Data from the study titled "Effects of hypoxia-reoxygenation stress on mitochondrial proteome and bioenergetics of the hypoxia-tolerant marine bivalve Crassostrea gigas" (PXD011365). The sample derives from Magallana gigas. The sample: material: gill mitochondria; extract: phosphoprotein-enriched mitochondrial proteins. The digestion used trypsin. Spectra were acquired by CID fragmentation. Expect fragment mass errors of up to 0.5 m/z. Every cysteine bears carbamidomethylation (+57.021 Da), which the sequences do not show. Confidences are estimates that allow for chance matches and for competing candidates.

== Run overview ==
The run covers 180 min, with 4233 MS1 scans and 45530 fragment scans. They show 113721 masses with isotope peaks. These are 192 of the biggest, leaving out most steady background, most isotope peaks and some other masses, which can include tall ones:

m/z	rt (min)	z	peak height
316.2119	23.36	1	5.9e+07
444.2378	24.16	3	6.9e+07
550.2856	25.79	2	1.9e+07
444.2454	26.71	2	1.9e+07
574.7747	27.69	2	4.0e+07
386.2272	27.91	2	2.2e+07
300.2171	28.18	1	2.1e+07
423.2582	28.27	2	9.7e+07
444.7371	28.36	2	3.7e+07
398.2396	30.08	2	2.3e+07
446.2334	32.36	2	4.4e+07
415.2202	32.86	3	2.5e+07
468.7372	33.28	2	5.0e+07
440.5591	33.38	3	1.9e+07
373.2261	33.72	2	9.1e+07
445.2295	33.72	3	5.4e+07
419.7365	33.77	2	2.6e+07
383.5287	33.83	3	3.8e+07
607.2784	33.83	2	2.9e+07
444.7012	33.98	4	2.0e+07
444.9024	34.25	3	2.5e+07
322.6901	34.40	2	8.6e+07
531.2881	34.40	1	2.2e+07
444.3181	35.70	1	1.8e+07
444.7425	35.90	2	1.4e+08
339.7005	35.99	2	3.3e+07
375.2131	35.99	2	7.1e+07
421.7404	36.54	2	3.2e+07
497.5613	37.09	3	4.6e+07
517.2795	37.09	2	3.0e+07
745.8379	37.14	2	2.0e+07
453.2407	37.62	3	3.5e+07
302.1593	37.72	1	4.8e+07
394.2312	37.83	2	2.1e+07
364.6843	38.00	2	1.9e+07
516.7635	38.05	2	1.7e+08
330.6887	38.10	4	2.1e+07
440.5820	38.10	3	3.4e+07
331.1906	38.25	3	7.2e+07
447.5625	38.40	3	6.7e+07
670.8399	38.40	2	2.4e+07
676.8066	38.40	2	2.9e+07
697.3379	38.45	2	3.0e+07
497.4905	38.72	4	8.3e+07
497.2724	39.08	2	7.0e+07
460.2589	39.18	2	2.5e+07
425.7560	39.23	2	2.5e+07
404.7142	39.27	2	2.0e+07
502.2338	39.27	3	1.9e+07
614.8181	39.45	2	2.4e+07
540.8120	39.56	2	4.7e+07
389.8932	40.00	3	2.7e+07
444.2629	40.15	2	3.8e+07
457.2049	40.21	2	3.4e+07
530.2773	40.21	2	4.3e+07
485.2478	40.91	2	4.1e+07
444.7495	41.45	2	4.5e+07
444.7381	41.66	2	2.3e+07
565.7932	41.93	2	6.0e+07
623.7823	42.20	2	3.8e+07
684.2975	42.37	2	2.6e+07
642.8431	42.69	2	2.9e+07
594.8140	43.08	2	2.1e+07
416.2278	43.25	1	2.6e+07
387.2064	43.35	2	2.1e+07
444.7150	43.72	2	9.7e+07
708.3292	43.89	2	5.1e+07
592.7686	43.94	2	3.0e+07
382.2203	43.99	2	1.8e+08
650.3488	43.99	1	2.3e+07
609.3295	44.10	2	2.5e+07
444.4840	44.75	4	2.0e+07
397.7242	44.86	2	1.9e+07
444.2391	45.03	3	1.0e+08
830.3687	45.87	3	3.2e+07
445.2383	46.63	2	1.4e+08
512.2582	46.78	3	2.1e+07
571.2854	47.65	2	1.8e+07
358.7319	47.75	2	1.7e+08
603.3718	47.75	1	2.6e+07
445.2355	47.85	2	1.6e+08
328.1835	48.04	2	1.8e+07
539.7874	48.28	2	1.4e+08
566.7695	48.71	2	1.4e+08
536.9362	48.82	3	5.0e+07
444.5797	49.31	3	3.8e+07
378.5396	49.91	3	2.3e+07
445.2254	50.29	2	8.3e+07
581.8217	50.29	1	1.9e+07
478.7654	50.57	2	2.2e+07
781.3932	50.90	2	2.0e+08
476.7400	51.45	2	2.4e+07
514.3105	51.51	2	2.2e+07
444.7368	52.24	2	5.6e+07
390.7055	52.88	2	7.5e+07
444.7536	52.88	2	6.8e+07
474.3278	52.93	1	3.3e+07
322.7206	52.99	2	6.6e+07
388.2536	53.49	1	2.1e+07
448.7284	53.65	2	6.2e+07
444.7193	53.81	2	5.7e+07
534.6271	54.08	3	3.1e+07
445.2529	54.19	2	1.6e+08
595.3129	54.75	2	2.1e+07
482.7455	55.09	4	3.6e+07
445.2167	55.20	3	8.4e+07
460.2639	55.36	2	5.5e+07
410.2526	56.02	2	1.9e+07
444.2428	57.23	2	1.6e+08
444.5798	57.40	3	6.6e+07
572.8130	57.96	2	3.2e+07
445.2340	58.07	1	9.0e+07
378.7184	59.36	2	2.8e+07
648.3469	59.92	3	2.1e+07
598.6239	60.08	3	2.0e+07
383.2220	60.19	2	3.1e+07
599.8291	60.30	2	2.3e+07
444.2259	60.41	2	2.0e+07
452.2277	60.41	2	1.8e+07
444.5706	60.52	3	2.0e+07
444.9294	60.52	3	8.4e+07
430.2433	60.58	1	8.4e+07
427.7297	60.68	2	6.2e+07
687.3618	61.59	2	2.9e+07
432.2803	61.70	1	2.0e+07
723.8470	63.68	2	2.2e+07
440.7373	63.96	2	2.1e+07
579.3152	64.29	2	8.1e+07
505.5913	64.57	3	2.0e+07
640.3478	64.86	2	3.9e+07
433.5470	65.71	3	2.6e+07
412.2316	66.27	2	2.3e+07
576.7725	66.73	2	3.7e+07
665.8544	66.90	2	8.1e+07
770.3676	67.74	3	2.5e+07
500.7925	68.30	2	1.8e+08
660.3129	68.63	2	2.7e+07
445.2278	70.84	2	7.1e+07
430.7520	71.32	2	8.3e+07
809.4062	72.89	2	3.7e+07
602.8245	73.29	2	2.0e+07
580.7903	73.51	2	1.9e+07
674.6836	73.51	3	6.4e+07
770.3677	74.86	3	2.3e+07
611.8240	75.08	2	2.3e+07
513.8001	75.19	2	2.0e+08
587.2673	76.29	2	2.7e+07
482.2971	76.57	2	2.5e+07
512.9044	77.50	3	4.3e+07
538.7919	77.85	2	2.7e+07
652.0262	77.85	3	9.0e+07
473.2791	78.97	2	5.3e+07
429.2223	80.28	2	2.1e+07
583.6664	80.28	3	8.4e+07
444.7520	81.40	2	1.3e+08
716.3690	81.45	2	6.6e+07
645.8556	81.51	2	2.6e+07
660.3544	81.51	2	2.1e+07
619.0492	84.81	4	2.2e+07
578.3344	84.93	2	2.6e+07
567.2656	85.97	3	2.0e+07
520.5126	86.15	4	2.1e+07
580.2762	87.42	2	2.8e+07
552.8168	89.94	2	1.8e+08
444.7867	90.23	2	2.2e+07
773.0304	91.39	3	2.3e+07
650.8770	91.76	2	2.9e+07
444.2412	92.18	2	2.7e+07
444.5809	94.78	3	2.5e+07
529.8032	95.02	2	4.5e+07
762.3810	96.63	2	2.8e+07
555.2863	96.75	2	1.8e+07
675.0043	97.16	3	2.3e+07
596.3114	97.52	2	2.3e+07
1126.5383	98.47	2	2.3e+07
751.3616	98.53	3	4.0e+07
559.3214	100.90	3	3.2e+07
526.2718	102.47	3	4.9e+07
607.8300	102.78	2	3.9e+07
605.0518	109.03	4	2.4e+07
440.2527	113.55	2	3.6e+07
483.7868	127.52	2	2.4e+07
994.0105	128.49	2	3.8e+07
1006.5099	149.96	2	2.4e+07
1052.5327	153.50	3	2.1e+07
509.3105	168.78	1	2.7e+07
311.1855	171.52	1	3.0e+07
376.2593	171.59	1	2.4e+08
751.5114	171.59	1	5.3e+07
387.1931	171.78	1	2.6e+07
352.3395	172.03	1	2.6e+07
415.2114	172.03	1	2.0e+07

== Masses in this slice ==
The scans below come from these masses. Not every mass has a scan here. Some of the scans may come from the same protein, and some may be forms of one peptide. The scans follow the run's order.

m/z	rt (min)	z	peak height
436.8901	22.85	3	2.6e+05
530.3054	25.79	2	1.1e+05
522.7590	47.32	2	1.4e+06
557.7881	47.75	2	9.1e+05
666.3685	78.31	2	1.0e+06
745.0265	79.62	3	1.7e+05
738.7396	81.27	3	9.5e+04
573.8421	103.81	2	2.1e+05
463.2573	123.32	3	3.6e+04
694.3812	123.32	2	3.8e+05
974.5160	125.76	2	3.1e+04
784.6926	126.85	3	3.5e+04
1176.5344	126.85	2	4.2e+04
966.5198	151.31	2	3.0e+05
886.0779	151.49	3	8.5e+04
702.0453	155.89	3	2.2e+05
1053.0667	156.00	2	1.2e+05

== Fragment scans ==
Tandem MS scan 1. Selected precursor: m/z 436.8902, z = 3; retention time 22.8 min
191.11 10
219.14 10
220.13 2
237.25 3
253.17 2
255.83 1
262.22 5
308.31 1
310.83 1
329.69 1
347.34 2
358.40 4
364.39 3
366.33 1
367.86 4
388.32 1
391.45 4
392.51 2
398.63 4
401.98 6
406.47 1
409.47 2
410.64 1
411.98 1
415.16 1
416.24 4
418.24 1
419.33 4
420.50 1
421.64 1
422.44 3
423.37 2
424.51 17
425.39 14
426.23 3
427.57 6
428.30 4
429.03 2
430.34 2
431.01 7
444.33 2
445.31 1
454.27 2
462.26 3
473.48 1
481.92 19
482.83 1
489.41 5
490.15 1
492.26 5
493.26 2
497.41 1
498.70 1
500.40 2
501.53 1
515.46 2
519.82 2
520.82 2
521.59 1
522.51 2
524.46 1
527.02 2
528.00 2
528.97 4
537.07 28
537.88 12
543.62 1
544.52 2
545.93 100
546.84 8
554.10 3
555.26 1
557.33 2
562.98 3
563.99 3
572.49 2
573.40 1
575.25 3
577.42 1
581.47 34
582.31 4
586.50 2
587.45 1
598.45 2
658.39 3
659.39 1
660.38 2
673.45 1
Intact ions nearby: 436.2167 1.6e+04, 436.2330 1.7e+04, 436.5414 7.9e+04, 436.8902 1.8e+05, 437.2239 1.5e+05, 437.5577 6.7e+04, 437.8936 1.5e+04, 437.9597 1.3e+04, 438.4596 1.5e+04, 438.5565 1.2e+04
Rank 1: FAQDINKTESR
Posterior probability: 0.99
Marked peaks:
  545.93 y9²⁺
  581.47 y10²⁺
  537.07 y9-H2O²⁺
  481.92 y8²⁺
  424.51 y7²⁺
  219.14 b2
  191.11 a2
  262.22 y2
  492.26 y4
  367.86 y6²⁺
  575.25 b5
  462.26 b4
  493.26 y4 13C

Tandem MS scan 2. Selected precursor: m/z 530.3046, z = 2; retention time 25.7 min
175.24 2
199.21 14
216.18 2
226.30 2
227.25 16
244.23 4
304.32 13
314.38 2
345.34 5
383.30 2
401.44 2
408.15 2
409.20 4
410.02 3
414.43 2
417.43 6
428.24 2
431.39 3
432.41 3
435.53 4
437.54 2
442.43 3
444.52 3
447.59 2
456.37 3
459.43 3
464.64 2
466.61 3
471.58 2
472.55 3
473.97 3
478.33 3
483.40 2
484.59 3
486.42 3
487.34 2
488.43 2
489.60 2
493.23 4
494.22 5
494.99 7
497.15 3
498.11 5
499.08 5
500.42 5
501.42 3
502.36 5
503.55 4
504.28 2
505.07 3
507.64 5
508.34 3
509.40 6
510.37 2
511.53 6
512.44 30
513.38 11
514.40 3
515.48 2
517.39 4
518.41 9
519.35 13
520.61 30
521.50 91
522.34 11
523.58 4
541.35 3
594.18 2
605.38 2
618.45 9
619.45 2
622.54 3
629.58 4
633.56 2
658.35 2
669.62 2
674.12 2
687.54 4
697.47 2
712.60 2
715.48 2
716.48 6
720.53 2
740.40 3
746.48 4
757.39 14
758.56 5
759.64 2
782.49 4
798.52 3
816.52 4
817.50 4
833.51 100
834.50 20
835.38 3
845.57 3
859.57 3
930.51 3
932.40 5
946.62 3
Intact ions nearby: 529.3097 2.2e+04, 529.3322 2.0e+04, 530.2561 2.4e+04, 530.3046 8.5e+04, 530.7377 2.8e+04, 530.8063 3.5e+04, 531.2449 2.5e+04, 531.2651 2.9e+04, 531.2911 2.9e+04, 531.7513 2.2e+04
Rank 1: IISQVSSTPK
Posterior probability: 0.99
Marked peaks:
  833.51 y8
  521.50 precursor-H2O²⁺
  834.50 y8 13C
  227.25 b2
  199.21 a2
  519.35 y5
  618.45 y6
  345.34 y3
  244.23 y2
  746.48 y7
  442.43 b4
  541.35 b5
  946.62 y9
  798.52 b8-H2O
  619.45 y6 13C
  697.47 b7-H2O
  314.38 b3
  715.48 b7

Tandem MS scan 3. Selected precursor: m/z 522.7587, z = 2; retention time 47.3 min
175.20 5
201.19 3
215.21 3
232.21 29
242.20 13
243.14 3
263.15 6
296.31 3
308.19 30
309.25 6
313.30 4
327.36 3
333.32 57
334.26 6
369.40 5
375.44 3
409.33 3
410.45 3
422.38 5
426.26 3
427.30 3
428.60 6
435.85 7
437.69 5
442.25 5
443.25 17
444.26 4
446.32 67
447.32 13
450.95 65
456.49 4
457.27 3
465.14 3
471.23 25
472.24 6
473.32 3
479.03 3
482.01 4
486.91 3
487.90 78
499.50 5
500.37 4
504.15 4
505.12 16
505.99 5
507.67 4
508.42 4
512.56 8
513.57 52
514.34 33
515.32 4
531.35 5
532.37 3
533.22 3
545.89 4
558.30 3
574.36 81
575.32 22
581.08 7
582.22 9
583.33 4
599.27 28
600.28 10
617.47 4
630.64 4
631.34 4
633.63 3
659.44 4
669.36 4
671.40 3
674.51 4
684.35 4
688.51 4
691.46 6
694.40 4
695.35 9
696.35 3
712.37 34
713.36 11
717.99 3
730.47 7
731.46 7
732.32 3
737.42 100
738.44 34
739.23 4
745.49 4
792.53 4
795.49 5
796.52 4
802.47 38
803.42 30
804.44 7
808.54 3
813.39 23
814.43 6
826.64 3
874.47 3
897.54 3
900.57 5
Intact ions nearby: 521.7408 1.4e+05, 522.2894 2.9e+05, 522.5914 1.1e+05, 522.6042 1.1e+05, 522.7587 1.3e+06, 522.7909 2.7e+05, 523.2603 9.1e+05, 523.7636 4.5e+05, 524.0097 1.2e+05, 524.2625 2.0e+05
Rank 1: SGYYQITGR
Posterior probability: 0.99
Marked peaks:
  737.42 y6
  574.36 y5
  446.32 y4
  450.95 y7²⁺
  333.32 y3
  513.57 precursor-H2O²⁺
  712.37 b6
  738.44 y6 13C
  308.19 b3
  232.21 y2
  599.27 b5
  471.23 b4
  813.39 b7
  575.32 y5 13C
  443.25 a4
  447.32 y4 13C
  713.36 b6 13C
  600.28 b5 13C
  582.22 b5-NH3
  695.35 b6-NH3
  814.43 b7 13C
  472.24 b4 13C
  900.57 y7
  795.49 b7-H2O
  175.20 y1
  694.40 b6-H2O
  583.33 b5-NH3 13C
  696.35 b6-NH3 13C

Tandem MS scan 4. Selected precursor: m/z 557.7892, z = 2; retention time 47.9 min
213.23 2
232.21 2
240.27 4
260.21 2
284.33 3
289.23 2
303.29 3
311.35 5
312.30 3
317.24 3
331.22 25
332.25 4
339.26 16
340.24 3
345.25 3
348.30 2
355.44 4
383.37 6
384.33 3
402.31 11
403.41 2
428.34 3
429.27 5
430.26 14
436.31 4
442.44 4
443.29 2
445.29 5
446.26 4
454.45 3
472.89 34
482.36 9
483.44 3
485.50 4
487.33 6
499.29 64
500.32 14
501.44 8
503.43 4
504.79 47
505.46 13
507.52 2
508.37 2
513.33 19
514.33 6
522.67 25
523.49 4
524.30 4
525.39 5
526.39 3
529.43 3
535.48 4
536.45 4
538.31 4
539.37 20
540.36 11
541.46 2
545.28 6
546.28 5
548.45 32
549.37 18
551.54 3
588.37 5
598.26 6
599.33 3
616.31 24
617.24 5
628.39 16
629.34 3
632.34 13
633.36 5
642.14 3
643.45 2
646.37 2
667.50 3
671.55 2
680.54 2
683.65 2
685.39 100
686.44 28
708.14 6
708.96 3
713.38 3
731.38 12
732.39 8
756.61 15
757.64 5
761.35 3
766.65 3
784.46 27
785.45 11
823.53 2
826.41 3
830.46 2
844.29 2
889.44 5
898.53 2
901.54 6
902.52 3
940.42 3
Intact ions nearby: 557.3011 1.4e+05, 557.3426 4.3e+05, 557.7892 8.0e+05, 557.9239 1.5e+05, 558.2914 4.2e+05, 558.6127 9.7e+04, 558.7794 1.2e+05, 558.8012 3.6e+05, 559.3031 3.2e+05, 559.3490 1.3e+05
Rank 1: LGCVGEPLNR
Posterior probability: 0.99
Marked peaks:
  685.39 y6
  499.29 y4
  472.89 y8²⁺
  548.45 precursor-H2O²⁺
  686.44 y6 13C
  784.46 y7
  331.22 b3
  616.31 b6
  628.39 y5
  430.26 b4
  500.32 y4 13C
  402.31 y3
  785.45 y7 13C
  482.36 y4-NH3
  487.33 b5
  598.26 b6-H2O
  617.24 b6 13C
  629.34 y5 13C
  940.42 b9
  826.41 b8
  713.38 b7
  483.44 y4-NH3 13C
  289.23 y2
  403.41 y3 13C

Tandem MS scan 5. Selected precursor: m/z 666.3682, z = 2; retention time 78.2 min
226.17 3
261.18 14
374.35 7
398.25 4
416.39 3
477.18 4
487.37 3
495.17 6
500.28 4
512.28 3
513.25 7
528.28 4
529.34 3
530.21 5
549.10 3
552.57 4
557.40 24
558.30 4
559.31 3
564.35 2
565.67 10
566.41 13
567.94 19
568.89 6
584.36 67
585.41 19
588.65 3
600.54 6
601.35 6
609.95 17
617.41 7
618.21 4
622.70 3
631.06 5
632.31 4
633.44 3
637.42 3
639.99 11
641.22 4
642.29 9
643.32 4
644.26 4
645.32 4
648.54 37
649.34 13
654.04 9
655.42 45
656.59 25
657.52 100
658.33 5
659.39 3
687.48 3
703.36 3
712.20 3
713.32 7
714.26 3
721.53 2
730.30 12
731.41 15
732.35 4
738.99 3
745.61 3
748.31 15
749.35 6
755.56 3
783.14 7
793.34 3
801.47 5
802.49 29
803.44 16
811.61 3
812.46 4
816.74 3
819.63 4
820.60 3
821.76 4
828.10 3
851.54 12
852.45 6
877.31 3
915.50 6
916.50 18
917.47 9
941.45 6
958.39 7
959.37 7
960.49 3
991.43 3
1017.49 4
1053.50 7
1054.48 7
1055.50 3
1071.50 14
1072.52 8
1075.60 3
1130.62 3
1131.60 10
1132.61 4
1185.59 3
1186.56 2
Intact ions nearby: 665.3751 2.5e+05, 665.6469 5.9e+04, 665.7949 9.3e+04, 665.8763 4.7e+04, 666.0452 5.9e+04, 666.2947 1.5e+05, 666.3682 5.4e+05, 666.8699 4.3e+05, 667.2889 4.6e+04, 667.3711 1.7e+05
Rank 1: LSGGTNFAPLINK
Posterior probability: 0.99
Marked peaks:
  657.52 precursor-H2O²⁺
  584.36 y5
  655.42 y6
  802.49 y7
  656.59 y6 13C
  557.40 y11-H2O²⁺
  585.41 y5 13C
  916.50 y8
  609.95 y12²⁺
  803.44 y7 13C
  731.41 b8-NH3
  748.31 b8
  1071.50 b11
  261.18 y2
  566.41 y11²⁺ or y5-H2O
  730.30 b8-H2O
  1131.60 y11
  917.47 y8 13C
  1072.52 b11 13C
  374.35 y3
  1053.50 b11-H2O
  513.25 b6-NH3
  958.39 b10
  749.35 b8 13C
  941.45 b10-NH3
  530.21 b6
  732.35 b8-NH3 13C
  398.25 b5-H2O
  1017.49 y9
  1132.61 y11 13C
  487.37 y4
  1185.59 b12
  512.28 b6-H2O
  1186.56 b12 13C

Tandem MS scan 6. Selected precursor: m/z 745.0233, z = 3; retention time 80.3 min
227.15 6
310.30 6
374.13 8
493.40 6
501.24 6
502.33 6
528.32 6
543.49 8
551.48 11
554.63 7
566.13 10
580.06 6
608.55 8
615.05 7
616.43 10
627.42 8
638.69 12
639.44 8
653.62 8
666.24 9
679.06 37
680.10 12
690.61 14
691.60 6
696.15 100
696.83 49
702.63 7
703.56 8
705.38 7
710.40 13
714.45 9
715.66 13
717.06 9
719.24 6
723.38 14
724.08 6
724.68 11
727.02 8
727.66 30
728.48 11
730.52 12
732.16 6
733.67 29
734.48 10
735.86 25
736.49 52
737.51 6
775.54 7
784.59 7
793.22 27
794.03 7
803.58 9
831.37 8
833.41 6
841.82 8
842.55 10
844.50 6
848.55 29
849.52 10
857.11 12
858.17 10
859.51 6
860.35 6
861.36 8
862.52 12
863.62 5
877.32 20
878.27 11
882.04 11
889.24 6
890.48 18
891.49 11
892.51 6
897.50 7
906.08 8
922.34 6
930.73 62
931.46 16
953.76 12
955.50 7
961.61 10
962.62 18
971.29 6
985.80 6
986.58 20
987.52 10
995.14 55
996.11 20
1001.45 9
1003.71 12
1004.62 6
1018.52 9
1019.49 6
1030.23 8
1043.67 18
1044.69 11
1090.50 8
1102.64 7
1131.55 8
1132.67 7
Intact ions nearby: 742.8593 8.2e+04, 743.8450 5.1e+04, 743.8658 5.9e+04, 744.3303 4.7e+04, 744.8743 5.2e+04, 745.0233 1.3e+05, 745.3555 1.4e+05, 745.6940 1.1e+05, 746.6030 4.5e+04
Rank 1: FPEFQNNPQLQSHDQIYQ
Posterior probability: 0.90
Marked peaks:
  930.73 y15²⁺
  995.14 y16²⁺
  679.06 y11²⁺
  793.22 y13²⁺
  735.86 y12²⁺
  877.32 b7
  962.62 b16²⁺
  890.48 y7
  1043.67 y17²⁺
  857.11 y14²⁺
  878.27 b7 13C
  891.49 y7 13C
  566.13 y9²⁺
  1018.52 y8
  666.24 y5
  1001.45 y8-NH3
  841.82 b14²⁺
  608.55 b10²⁺
  374.13 b3
  906.08 b15²⁺
  1131.55 y9
  1102.64 b9
  860.35 b7-NH3
  310.30 y2
  1019.49 y8 13C
  227.15 b2-H2O

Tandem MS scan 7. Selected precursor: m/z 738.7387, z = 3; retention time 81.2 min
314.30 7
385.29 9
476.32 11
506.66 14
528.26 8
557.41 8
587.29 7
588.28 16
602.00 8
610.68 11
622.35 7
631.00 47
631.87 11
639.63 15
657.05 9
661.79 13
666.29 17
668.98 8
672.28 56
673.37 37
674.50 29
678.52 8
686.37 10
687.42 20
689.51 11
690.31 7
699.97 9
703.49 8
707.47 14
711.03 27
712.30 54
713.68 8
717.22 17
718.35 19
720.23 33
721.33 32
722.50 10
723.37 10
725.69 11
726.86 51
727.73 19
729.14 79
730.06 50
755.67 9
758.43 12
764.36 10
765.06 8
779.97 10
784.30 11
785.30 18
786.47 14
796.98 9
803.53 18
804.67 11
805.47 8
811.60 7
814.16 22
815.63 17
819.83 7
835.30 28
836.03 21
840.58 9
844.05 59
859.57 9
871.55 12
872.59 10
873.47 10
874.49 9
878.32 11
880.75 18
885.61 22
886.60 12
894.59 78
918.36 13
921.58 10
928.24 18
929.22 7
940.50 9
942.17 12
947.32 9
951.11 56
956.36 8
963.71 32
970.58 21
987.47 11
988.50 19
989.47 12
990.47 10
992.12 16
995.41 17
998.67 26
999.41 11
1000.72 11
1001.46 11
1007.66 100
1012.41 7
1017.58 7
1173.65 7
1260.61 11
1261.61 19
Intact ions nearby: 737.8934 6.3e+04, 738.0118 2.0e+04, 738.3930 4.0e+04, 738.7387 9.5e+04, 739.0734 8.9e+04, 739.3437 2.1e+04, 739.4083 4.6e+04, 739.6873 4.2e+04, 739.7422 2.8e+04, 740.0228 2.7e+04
Rank 1: TVIITGANTGIGKETAVDLANR
Posterior probability: 0.99
Marked peaks:
  1007.66 y20²⁺
  729.14 b15²⁺
  894.59 y18²⁺
  844.05 y17²⁺
  951.11 y19²⁺
  672.28 y13²⁺ or y20³⁺
  963.71 b20²⁺
  814.16 b17²⁺
  687.42 y6
  988.50 y9
  928.24 b19²⁺
  815.63 y16²⁺
  588.28 y5
  989.47 y9 13C
  758.43 y7
  871.55 b9 or b18²⁺
  764.36 b16²⁺
  779.97 y15²⁺
  859.57 y8
  528.26 b5
  678.52 b14²⁺
  314.30 b3
  1173.65 y11
  587.29 y11²⁺

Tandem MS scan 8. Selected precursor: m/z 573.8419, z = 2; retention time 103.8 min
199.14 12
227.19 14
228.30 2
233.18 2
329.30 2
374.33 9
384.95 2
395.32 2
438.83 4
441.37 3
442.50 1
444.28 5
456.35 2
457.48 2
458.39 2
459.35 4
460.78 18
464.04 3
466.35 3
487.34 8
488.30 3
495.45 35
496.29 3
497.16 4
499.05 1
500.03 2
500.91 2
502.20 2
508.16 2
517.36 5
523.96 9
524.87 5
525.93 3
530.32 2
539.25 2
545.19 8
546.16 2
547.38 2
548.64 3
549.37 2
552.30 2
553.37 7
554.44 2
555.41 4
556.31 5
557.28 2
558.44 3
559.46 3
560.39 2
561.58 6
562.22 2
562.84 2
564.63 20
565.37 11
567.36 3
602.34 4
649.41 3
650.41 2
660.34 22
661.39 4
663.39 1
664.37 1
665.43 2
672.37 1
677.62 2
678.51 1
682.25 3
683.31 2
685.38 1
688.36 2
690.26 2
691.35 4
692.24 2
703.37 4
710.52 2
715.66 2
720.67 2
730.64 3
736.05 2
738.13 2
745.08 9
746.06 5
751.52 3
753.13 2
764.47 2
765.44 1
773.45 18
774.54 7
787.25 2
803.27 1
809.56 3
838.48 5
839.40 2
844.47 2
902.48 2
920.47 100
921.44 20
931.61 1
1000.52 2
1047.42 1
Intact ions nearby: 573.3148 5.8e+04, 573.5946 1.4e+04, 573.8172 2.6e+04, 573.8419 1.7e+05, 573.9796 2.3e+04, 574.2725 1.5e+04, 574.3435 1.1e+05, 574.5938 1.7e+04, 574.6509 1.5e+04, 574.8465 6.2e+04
Rank 1: IIFIDTPSLK
Posterior probability: 0.99
Marked peaks:
  920.47 y8
  660.34 y6
  921.44 y8 13C
  564.63 precursor-H2O²⁺
  460.78 y8²⁺
  773.45 y7
  227.19 b2
  199.14 a2
  374.33 b3
  487.34 b4
  774.54 y7 13C
  444.28 y4
  517.36 y9²⁺
  459.35 a4
  703.37 b6
  661.39 y6 13C
  602.34 b5
  488.30 b4 13C
  329.30 y3-H2O

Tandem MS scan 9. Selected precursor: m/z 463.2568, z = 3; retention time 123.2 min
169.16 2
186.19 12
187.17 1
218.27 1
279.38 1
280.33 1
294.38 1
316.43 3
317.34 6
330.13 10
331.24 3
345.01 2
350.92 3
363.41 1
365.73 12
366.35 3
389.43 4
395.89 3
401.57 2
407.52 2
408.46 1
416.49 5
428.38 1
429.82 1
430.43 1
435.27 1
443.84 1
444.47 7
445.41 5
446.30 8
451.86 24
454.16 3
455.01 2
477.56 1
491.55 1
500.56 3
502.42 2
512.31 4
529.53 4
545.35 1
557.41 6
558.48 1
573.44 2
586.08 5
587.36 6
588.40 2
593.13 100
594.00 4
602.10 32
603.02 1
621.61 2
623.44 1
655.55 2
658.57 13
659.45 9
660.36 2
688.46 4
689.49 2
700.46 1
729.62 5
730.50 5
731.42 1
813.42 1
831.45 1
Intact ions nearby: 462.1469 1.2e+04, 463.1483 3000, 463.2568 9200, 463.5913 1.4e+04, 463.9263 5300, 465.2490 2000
Rank 1: ANPNDFATLLLAK
Posterior probability: 0.99
Marked peaks:
  593.13 y11-H2O²⁺
  602.10 y11²⁺
  658.57 y6
  186.19 b2
  365.73 b7²⁺ or y7²⁺
  330.13 y6²⁺ or b6²⁺
  444.47 y4
  729.62 y7
  416.49 b8²⁺
  586.08 b11²⁺
  512.31 b5
  529.53 b10²⁺
  621.61 b12²⁺
  169.16 b2-NH3

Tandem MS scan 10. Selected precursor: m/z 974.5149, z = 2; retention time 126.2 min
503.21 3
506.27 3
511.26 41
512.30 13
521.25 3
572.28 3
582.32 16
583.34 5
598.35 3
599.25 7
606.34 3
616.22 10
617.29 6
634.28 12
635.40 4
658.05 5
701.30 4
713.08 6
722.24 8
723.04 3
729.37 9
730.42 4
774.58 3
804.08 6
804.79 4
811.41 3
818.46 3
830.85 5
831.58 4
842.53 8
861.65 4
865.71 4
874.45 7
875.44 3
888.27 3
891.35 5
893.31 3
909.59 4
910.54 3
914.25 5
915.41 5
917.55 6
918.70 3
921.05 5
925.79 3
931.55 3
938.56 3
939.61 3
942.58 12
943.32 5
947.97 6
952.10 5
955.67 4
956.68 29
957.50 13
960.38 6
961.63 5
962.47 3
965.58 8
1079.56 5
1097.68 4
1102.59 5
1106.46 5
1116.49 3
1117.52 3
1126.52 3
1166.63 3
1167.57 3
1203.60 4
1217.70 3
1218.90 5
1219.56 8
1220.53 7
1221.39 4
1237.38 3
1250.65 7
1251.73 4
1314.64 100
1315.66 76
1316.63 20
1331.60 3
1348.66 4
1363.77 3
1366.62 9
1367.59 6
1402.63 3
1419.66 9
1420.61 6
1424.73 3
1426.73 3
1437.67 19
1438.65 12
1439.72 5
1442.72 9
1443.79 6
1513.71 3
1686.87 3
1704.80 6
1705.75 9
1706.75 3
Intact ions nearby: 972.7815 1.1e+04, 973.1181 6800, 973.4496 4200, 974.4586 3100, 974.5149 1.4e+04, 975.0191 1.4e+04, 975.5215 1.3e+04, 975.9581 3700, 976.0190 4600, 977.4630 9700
Rank 1: ISSFAQPDM(ox)ILFAPGLPK
Posterior probability: 0.99
Marked peaks:
  1314.64 y12
  1315.66 y12 13C
  511.26 y5
  1437.67 b13
  582.32 y6
  512.30 y5 13C
  634.28 b6
  1438.65 b13 13C
  616.22 b6-H2O
  1366.62 b12
  729.37 y7
  1419.66 b13-H2O
  1442.72 y13
  722.24 y13²⁺
  1219.56 b11
  842.53 y8
  1220.53 b11 13C
  1704.80 b16
  1367.59 b12 13C
  1443.79 y13 13C
  583.34 y6 13C
  1106.46 b10
  1102.59 y10
  1348.66 b12-H2O
  730.42 y7 13C
  635.40 b6 13C
  938.56 y9-NH3
  1217.70 y11
  1424.73 y13-H2O
  506.27 b5
  1513.71 y14
  606.34 a6
  1686.87 b16-H2O

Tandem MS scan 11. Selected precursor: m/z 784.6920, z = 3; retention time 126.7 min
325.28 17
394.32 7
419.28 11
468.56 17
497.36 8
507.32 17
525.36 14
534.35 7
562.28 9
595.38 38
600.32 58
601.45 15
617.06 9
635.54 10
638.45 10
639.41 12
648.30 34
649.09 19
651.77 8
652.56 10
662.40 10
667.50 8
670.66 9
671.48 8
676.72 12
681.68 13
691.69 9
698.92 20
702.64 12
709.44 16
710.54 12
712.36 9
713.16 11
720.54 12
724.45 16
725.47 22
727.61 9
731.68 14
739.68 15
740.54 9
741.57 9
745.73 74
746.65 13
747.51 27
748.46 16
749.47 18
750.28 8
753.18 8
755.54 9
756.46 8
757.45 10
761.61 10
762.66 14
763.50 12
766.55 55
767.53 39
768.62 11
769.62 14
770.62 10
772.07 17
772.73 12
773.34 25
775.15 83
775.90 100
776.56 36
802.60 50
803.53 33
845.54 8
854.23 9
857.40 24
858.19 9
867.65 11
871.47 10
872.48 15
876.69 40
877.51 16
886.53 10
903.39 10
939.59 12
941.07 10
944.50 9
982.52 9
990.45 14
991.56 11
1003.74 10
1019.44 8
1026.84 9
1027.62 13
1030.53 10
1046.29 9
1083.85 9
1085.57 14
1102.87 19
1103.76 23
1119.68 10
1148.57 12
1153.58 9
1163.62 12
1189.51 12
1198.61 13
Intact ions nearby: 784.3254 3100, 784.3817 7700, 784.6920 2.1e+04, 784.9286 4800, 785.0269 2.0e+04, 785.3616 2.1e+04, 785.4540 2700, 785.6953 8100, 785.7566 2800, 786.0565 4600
Rank 1: FLNTYYTPYPGYYFSGDGAR
Posterior probability: 0.99
Marked peaks:
  775.90 y14²⁺
  802.60 b6
  595.38 y11²⁺
  803.53 b6 13C
  857.40 y15²⁺
  725.47 y13²⁺
  709.44 y7
  872.48 y8
  639.41 b5
  676.72 y12²⁺
  1163.62 b9
  1189.51 y11
  903.39 b7
  562.28 y6

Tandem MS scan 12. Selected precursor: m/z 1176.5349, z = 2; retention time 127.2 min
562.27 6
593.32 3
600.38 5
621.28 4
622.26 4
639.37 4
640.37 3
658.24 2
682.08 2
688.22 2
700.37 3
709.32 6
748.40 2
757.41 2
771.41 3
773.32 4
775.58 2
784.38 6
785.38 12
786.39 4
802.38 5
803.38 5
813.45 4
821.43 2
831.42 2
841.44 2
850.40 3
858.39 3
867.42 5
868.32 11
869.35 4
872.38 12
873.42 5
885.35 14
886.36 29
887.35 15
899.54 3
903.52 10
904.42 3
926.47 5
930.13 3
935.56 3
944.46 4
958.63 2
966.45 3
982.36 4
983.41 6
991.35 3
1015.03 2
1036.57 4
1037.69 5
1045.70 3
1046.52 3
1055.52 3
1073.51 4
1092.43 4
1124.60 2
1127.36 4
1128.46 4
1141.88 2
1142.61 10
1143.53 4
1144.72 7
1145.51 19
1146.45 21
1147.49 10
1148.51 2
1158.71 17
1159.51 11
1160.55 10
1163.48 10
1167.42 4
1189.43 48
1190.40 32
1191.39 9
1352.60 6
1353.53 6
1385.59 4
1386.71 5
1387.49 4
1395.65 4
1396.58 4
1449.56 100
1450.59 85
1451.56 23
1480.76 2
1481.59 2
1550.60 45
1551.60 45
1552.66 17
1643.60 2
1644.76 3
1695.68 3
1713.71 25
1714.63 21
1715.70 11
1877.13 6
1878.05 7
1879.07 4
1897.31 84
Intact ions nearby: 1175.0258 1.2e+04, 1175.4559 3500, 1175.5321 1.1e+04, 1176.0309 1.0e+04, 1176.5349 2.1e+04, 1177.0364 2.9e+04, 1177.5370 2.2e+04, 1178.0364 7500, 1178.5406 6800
Same neutral mass as scan 11, in a different charge state and at about the same time. The peaks in common include scan 11's b5, b6, b7, b9, y6, y7, y8 and y11.
Rank 1: FLNTYYTPYPGYYFSGDGAR
Posterior probability: 0.99
Marked peaks:
  1449.56 y13
  1450.59 y13 13C
  1189.43 y11
  1551.60 y14 13C
  1550.60 y14
  1190.40 y11 13C
  886.36 b7-NH3
  1713.71 y15
  1146.45 b9-NH3
  1714.63 y15 13C
  1145.51 b9-H2O
  887.35 b7-NH3 13C
  885.35 b7-H2O
  872.38 y8
  785.38 b6-NH3
  1163.48 b9
  903.52 b7
  1147.49 b9-NH3 13C
  709.32 y7
  1352.60 y12
  983.41 b8-NH3
  562.27 y6
  1353.53 y12 13C
  784.38 b6-H2O
  802.38 b6
  873.42 y8 13C
  1092.43 y10
  621.28 b5-H2O
  639.37 b5
  982.36 b8-H2O
  786.39 b6-NH3 13C
  904.42 b7 13C
  1695.68 y15-H2O
  1480.76 b12
  1643.60 b13
  1481.59 b12 13C

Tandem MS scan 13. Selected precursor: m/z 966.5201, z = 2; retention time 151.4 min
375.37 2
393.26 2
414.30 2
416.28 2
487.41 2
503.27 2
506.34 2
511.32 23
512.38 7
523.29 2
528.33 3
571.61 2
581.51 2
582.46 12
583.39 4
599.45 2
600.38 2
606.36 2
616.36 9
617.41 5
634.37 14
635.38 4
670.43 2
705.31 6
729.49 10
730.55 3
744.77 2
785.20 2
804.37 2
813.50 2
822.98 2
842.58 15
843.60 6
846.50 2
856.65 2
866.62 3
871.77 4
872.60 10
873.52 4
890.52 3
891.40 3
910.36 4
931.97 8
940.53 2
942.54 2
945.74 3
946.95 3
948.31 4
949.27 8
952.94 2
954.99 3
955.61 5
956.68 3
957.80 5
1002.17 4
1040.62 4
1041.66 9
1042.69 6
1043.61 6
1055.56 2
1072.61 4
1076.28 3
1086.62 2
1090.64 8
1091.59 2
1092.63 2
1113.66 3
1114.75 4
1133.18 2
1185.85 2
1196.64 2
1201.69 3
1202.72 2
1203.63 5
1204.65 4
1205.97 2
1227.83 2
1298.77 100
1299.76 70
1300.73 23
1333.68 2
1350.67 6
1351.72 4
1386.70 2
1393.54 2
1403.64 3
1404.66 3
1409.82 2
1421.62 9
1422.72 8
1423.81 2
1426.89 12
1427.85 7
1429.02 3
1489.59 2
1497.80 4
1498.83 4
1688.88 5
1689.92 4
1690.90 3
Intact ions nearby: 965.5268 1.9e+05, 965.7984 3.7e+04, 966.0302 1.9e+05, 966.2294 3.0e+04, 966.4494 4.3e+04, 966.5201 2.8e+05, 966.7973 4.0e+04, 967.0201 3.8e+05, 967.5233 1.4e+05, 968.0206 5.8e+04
Relative to scan 10, this peptide measures about 15.99 Da lighter. Recurring here: that scan's b5, b6, y5, y6, y7 and y8. Moved by the same mass: that scan's b10 to 1090.64, b11 to 1203.63, b12 to 1350.67, b13 to 1421.62, b16 to 1688.88.
Rank 1: ISSFAQPDMILFAPGLPK
Posterior probability: 0.99
Marked peaks:
  1298.77 y12
  1299.76 y12 13C
  511.32 y5
  842.58 y8
  634.37 b6
  582.46 y6
  1426.89 y13
  729.49 y7
  616.36 b6-H2O
  1421.62 b13
  1090.64 b10
  1422.72 b13 13C
  512.38 y5 13C
  1427.85 y13 13C
  1350.67 b12
  843.60 y8 13C
  1688.88 b16
  955.61 y9
  1203.63 b11
  1497.80 y14
  1689.92 b16 13C
  1498.83 y14 13C
  635.38 b6 13C
  1072.61 b10-H2O
  583.39 y6 13C
  1351.72 b12 13C
  1204.65 b11 13C
  730.55 y7 13C
  1201.69 y11
  1404.66 b13-NH3
  956.68 y9 13C
  1403.64 b13-H2O
  866.62 y16²⁺
  506.34 b5
  846.50 b8
  1086.62 y10
  1409.82 y13-NH3
  414.30 y4
  1091.59 b10 13C
  1202.72 y11 13C

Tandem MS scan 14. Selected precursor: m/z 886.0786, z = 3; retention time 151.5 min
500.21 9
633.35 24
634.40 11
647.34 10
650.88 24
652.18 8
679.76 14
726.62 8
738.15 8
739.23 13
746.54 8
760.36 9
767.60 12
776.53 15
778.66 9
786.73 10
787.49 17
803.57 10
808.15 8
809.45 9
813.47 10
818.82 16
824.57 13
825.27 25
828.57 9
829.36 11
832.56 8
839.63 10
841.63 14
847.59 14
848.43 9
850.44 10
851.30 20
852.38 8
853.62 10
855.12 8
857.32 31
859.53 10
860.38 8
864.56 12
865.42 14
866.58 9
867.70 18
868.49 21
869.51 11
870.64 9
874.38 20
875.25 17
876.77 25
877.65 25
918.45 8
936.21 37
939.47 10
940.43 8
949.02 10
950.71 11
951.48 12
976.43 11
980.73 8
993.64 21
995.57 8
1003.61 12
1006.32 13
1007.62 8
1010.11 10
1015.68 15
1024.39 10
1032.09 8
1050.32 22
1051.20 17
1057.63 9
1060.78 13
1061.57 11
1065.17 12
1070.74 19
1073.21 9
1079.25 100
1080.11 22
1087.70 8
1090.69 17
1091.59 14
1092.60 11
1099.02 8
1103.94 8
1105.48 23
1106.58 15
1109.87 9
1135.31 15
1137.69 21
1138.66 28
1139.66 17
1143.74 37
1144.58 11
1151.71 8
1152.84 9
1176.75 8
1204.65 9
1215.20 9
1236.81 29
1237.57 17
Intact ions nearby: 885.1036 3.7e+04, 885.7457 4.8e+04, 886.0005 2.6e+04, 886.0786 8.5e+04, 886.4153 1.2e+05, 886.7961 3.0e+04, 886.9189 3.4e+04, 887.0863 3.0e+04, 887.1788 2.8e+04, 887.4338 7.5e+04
Rank 1: SPWEGAQTNIHCAVEESLENVTGK
Posterior probability: 0.99
Marked peaks:
  1079.25 y20²⁺
  1143.74 y21²⁺
  857.32 b8 or y23³⁺
  1236.81 y22²⁺
  1105.48 y10
  776.53 b14²⁺
  1106.58 y10 13C
  847.59 y8
  976.43 y9
  647.34 y6
  949.02 b17²⁺
  848.43 y8 13C
  1204.65 y11
  500.21 b4
  760.36 y7
  1176.75 b21²⁺
  1087.70 y10-H2O

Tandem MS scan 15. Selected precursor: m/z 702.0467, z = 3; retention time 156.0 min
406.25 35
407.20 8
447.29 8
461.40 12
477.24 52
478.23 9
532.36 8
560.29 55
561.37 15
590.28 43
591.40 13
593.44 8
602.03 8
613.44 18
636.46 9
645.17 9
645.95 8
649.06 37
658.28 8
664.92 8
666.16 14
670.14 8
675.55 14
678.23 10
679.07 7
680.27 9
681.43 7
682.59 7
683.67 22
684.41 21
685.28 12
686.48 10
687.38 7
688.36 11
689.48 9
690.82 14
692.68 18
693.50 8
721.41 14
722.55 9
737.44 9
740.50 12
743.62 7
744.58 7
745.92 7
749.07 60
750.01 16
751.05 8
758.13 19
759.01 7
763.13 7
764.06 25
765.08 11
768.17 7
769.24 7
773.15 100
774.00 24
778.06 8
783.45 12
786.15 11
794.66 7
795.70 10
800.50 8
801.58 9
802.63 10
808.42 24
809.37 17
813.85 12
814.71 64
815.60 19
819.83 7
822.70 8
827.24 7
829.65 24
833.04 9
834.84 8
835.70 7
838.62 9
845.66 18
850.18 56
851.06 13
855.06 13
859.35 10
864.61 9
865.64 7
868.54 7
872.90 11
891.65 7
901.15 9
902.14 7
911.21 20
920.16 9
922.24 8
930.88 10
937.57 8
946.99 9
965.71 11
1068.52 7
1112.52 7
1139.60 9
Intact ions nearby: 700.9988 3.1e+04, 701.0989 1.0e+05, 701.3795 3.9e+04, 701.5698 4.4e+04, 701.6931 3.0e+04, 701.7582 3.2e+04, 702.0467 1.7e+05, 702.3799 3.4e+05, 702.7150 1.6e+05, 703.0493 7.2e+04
Rank 1: VAIYLPTSPVAIASMLACAR
Posterior probability: 0.99
Marked peaks:
  773.15 y15²⁺
  814.71 b16²⁺
  749.07 b15-H2O²⁺
  850.18 b17²⁺
  560.29 b5
  477.24 y4
  590.28 y5
  649.06 b13²⁺
  406.25 y3
  808.42 y7
  829.65 y16²⁺
  911.21 y17²⁺
  758.13 b15²⁺
  613.44 b12²⁺
  692.68 b14²⁺
  561.37 b5 13C
  721.41 y6
  591.40 y5 13C
  740.50 b7-H2O
  965.71 b19²⁺
  478.23 y4 13C
  447.29 b4
  532.36 y10²⁺ or a5
  407.20 y3 13C
  1112.52 b11

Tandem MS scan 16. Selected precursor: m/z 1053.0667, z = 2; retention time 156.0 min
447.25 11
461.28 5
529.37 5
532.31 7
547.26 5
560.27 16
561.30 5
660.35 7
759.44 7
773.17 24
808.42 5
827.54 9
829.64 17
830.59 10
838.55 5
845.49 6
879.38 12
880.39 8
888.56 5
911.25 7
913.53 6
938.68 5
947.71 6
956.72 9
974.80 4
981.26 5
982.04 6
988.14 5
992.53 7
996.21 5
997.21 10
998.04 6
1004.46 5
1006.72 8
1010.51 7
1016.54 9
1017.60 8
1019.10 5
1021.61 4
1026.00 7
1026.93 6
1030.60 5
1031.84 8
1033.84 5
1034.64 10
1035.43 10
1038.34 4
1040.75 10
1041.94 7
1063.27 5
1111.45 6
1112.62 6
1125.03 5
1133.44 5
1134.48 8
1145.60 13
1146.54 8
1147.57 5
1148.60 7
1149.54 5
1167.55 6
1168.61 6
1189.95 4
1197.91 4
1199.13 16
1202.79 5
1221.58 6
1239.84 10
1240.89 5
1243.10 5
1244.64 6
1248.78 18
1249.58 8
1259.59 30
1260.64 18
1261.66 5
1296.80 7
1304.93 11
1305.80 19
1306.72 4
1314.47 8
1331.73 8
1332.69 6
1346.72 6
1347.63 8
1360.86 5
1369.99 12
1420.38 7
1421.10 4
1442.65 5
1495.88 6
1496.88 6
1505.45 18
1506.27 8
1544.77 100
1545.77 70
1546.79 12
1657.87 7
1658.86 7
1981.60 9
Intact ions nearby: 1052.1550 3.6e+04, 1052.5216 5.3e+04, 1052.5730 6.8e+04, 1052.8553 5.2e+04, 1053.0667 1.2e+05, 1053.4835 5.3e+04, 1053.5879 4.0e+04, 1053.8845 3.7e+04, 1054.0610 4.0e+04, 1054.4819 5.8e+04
Rank 1: VAIYLPTSPVAIASMLACAR at M+1
Posterior probability: 0.90
Marked peaks:
  1544.77 y15
  1545.77 y15 13C
  1259.59 y12
  773.17 y15²⁺
  1260.64 y12 13C
  829.64 y16²⁺
  560.27 b5
  1145.60 y11-NH3
  879.38 y8
  447.25 b4
  827.54 b8-H2O
  1146.54 y11-NH3 13C
  880.39 y8 13C
  1657.87 y16
  992.53 y9
  1296.80 b13
  1658.86 y16 13C
  1112.62 b11
  1496.88 b15-H2O
  845.49 b8
  1346.72 y13
  808.42 y7
  561.30 b5 13C

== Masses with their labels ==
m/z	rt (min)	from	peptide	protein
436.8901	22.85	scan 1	FAQDINKTESR	Retinol dehydrogenase 12 (K1QXA1)
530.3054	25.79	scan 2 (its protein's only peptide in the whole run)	IISQVSSTPK	SH2 domain-containing adapter protein F (K1R1L8) (rests on one peptide)
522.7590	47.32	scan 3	SGYYQITGR	Acetyl-coenzyme A synthetase (A0A8W8HUC6)
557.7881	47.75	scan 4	LGCVGEPLNR	Acetyl-coenzyme A synthetase (A0A8W8HUC6)
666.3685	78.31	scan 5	LSGGTNFAPLINK	Retinol dehydrogenase 12 (K1QXA1)
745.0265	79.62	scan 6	FPEFQNNPQLQSHDQIYQ	Acetyl-coenzyme A synthetase (A0A8W8HUC6)
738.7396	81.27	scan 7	TVIITGANTGIGKETAVDLANR	Retinol dehydrogenase 12 (K1QXA1)
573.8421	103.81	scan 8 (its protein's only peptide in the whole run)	IIFIDTPSLK	AIG1-type G domain-containing protein (A0A8W8I326) (rests on one peptide)
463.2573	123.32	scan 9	ANPNDFATLLLAK	Uncharacterized protein (A0A8W8KZA3)
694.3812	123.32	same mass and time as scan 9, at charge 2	ANPNDFATLLLAK	Uncharacterized protein (A0A8W8KZA3)
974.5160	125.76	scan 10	ISSFAQPDM(ox)ILFAPGLPK	Acetyl-coenzyme A synthetase (A0A8W8HUC6)
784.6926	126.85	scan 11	FLNTYYTPYPGYYFSGDGAR	Acetyl-coenzyme A synthetase (A0A8W8HUC6)
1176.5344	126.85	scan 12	FLNTYYTPYPGYYFSGDGAR	Acetyl-coenzyme A synthetase (A0A8W8HUC6)
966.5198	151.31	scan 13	ISSFAQPDMILFAPGLPK	Acetyl-coenzyme A synthetase (A0A8W8HUC6)
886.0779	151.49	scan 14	SPWEGAQTNIHCAVEESLENVTGK	Retinol dehydrogenase 12 (K1QXA1)
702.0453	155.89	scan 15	VAIYLPTSPVAIASMLACAR	Acetyl-coenzyme A synthetase (A0A8W8HUC6)
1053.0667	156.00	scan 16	VAIYLPTSPVAIASMLACAR at M+1	Acetyl-coenzyme A synthetase (A0A8W8HUC6)

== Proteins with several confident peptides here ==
- Scans 1, 5, 7 and 14: 4 peptides of Retinol dehydrogenase 12 (CGI_10022993, K1QXA1, Magallana gigas). These scans cover residues 144-156, 291-312, 358-368 and 508-531 of its 566 residues.
- Scans 3, 4, 6, 10, 11, 12, 13, 15 and 16: 6 peptides of Acetyl-coenzyme A synthetase (A0A8W8HUC6, Magallana gigas). These scans cover residues 42-59, 164-183, 408-417, 512-531, 535-543 and 616-633 of its 682 residues.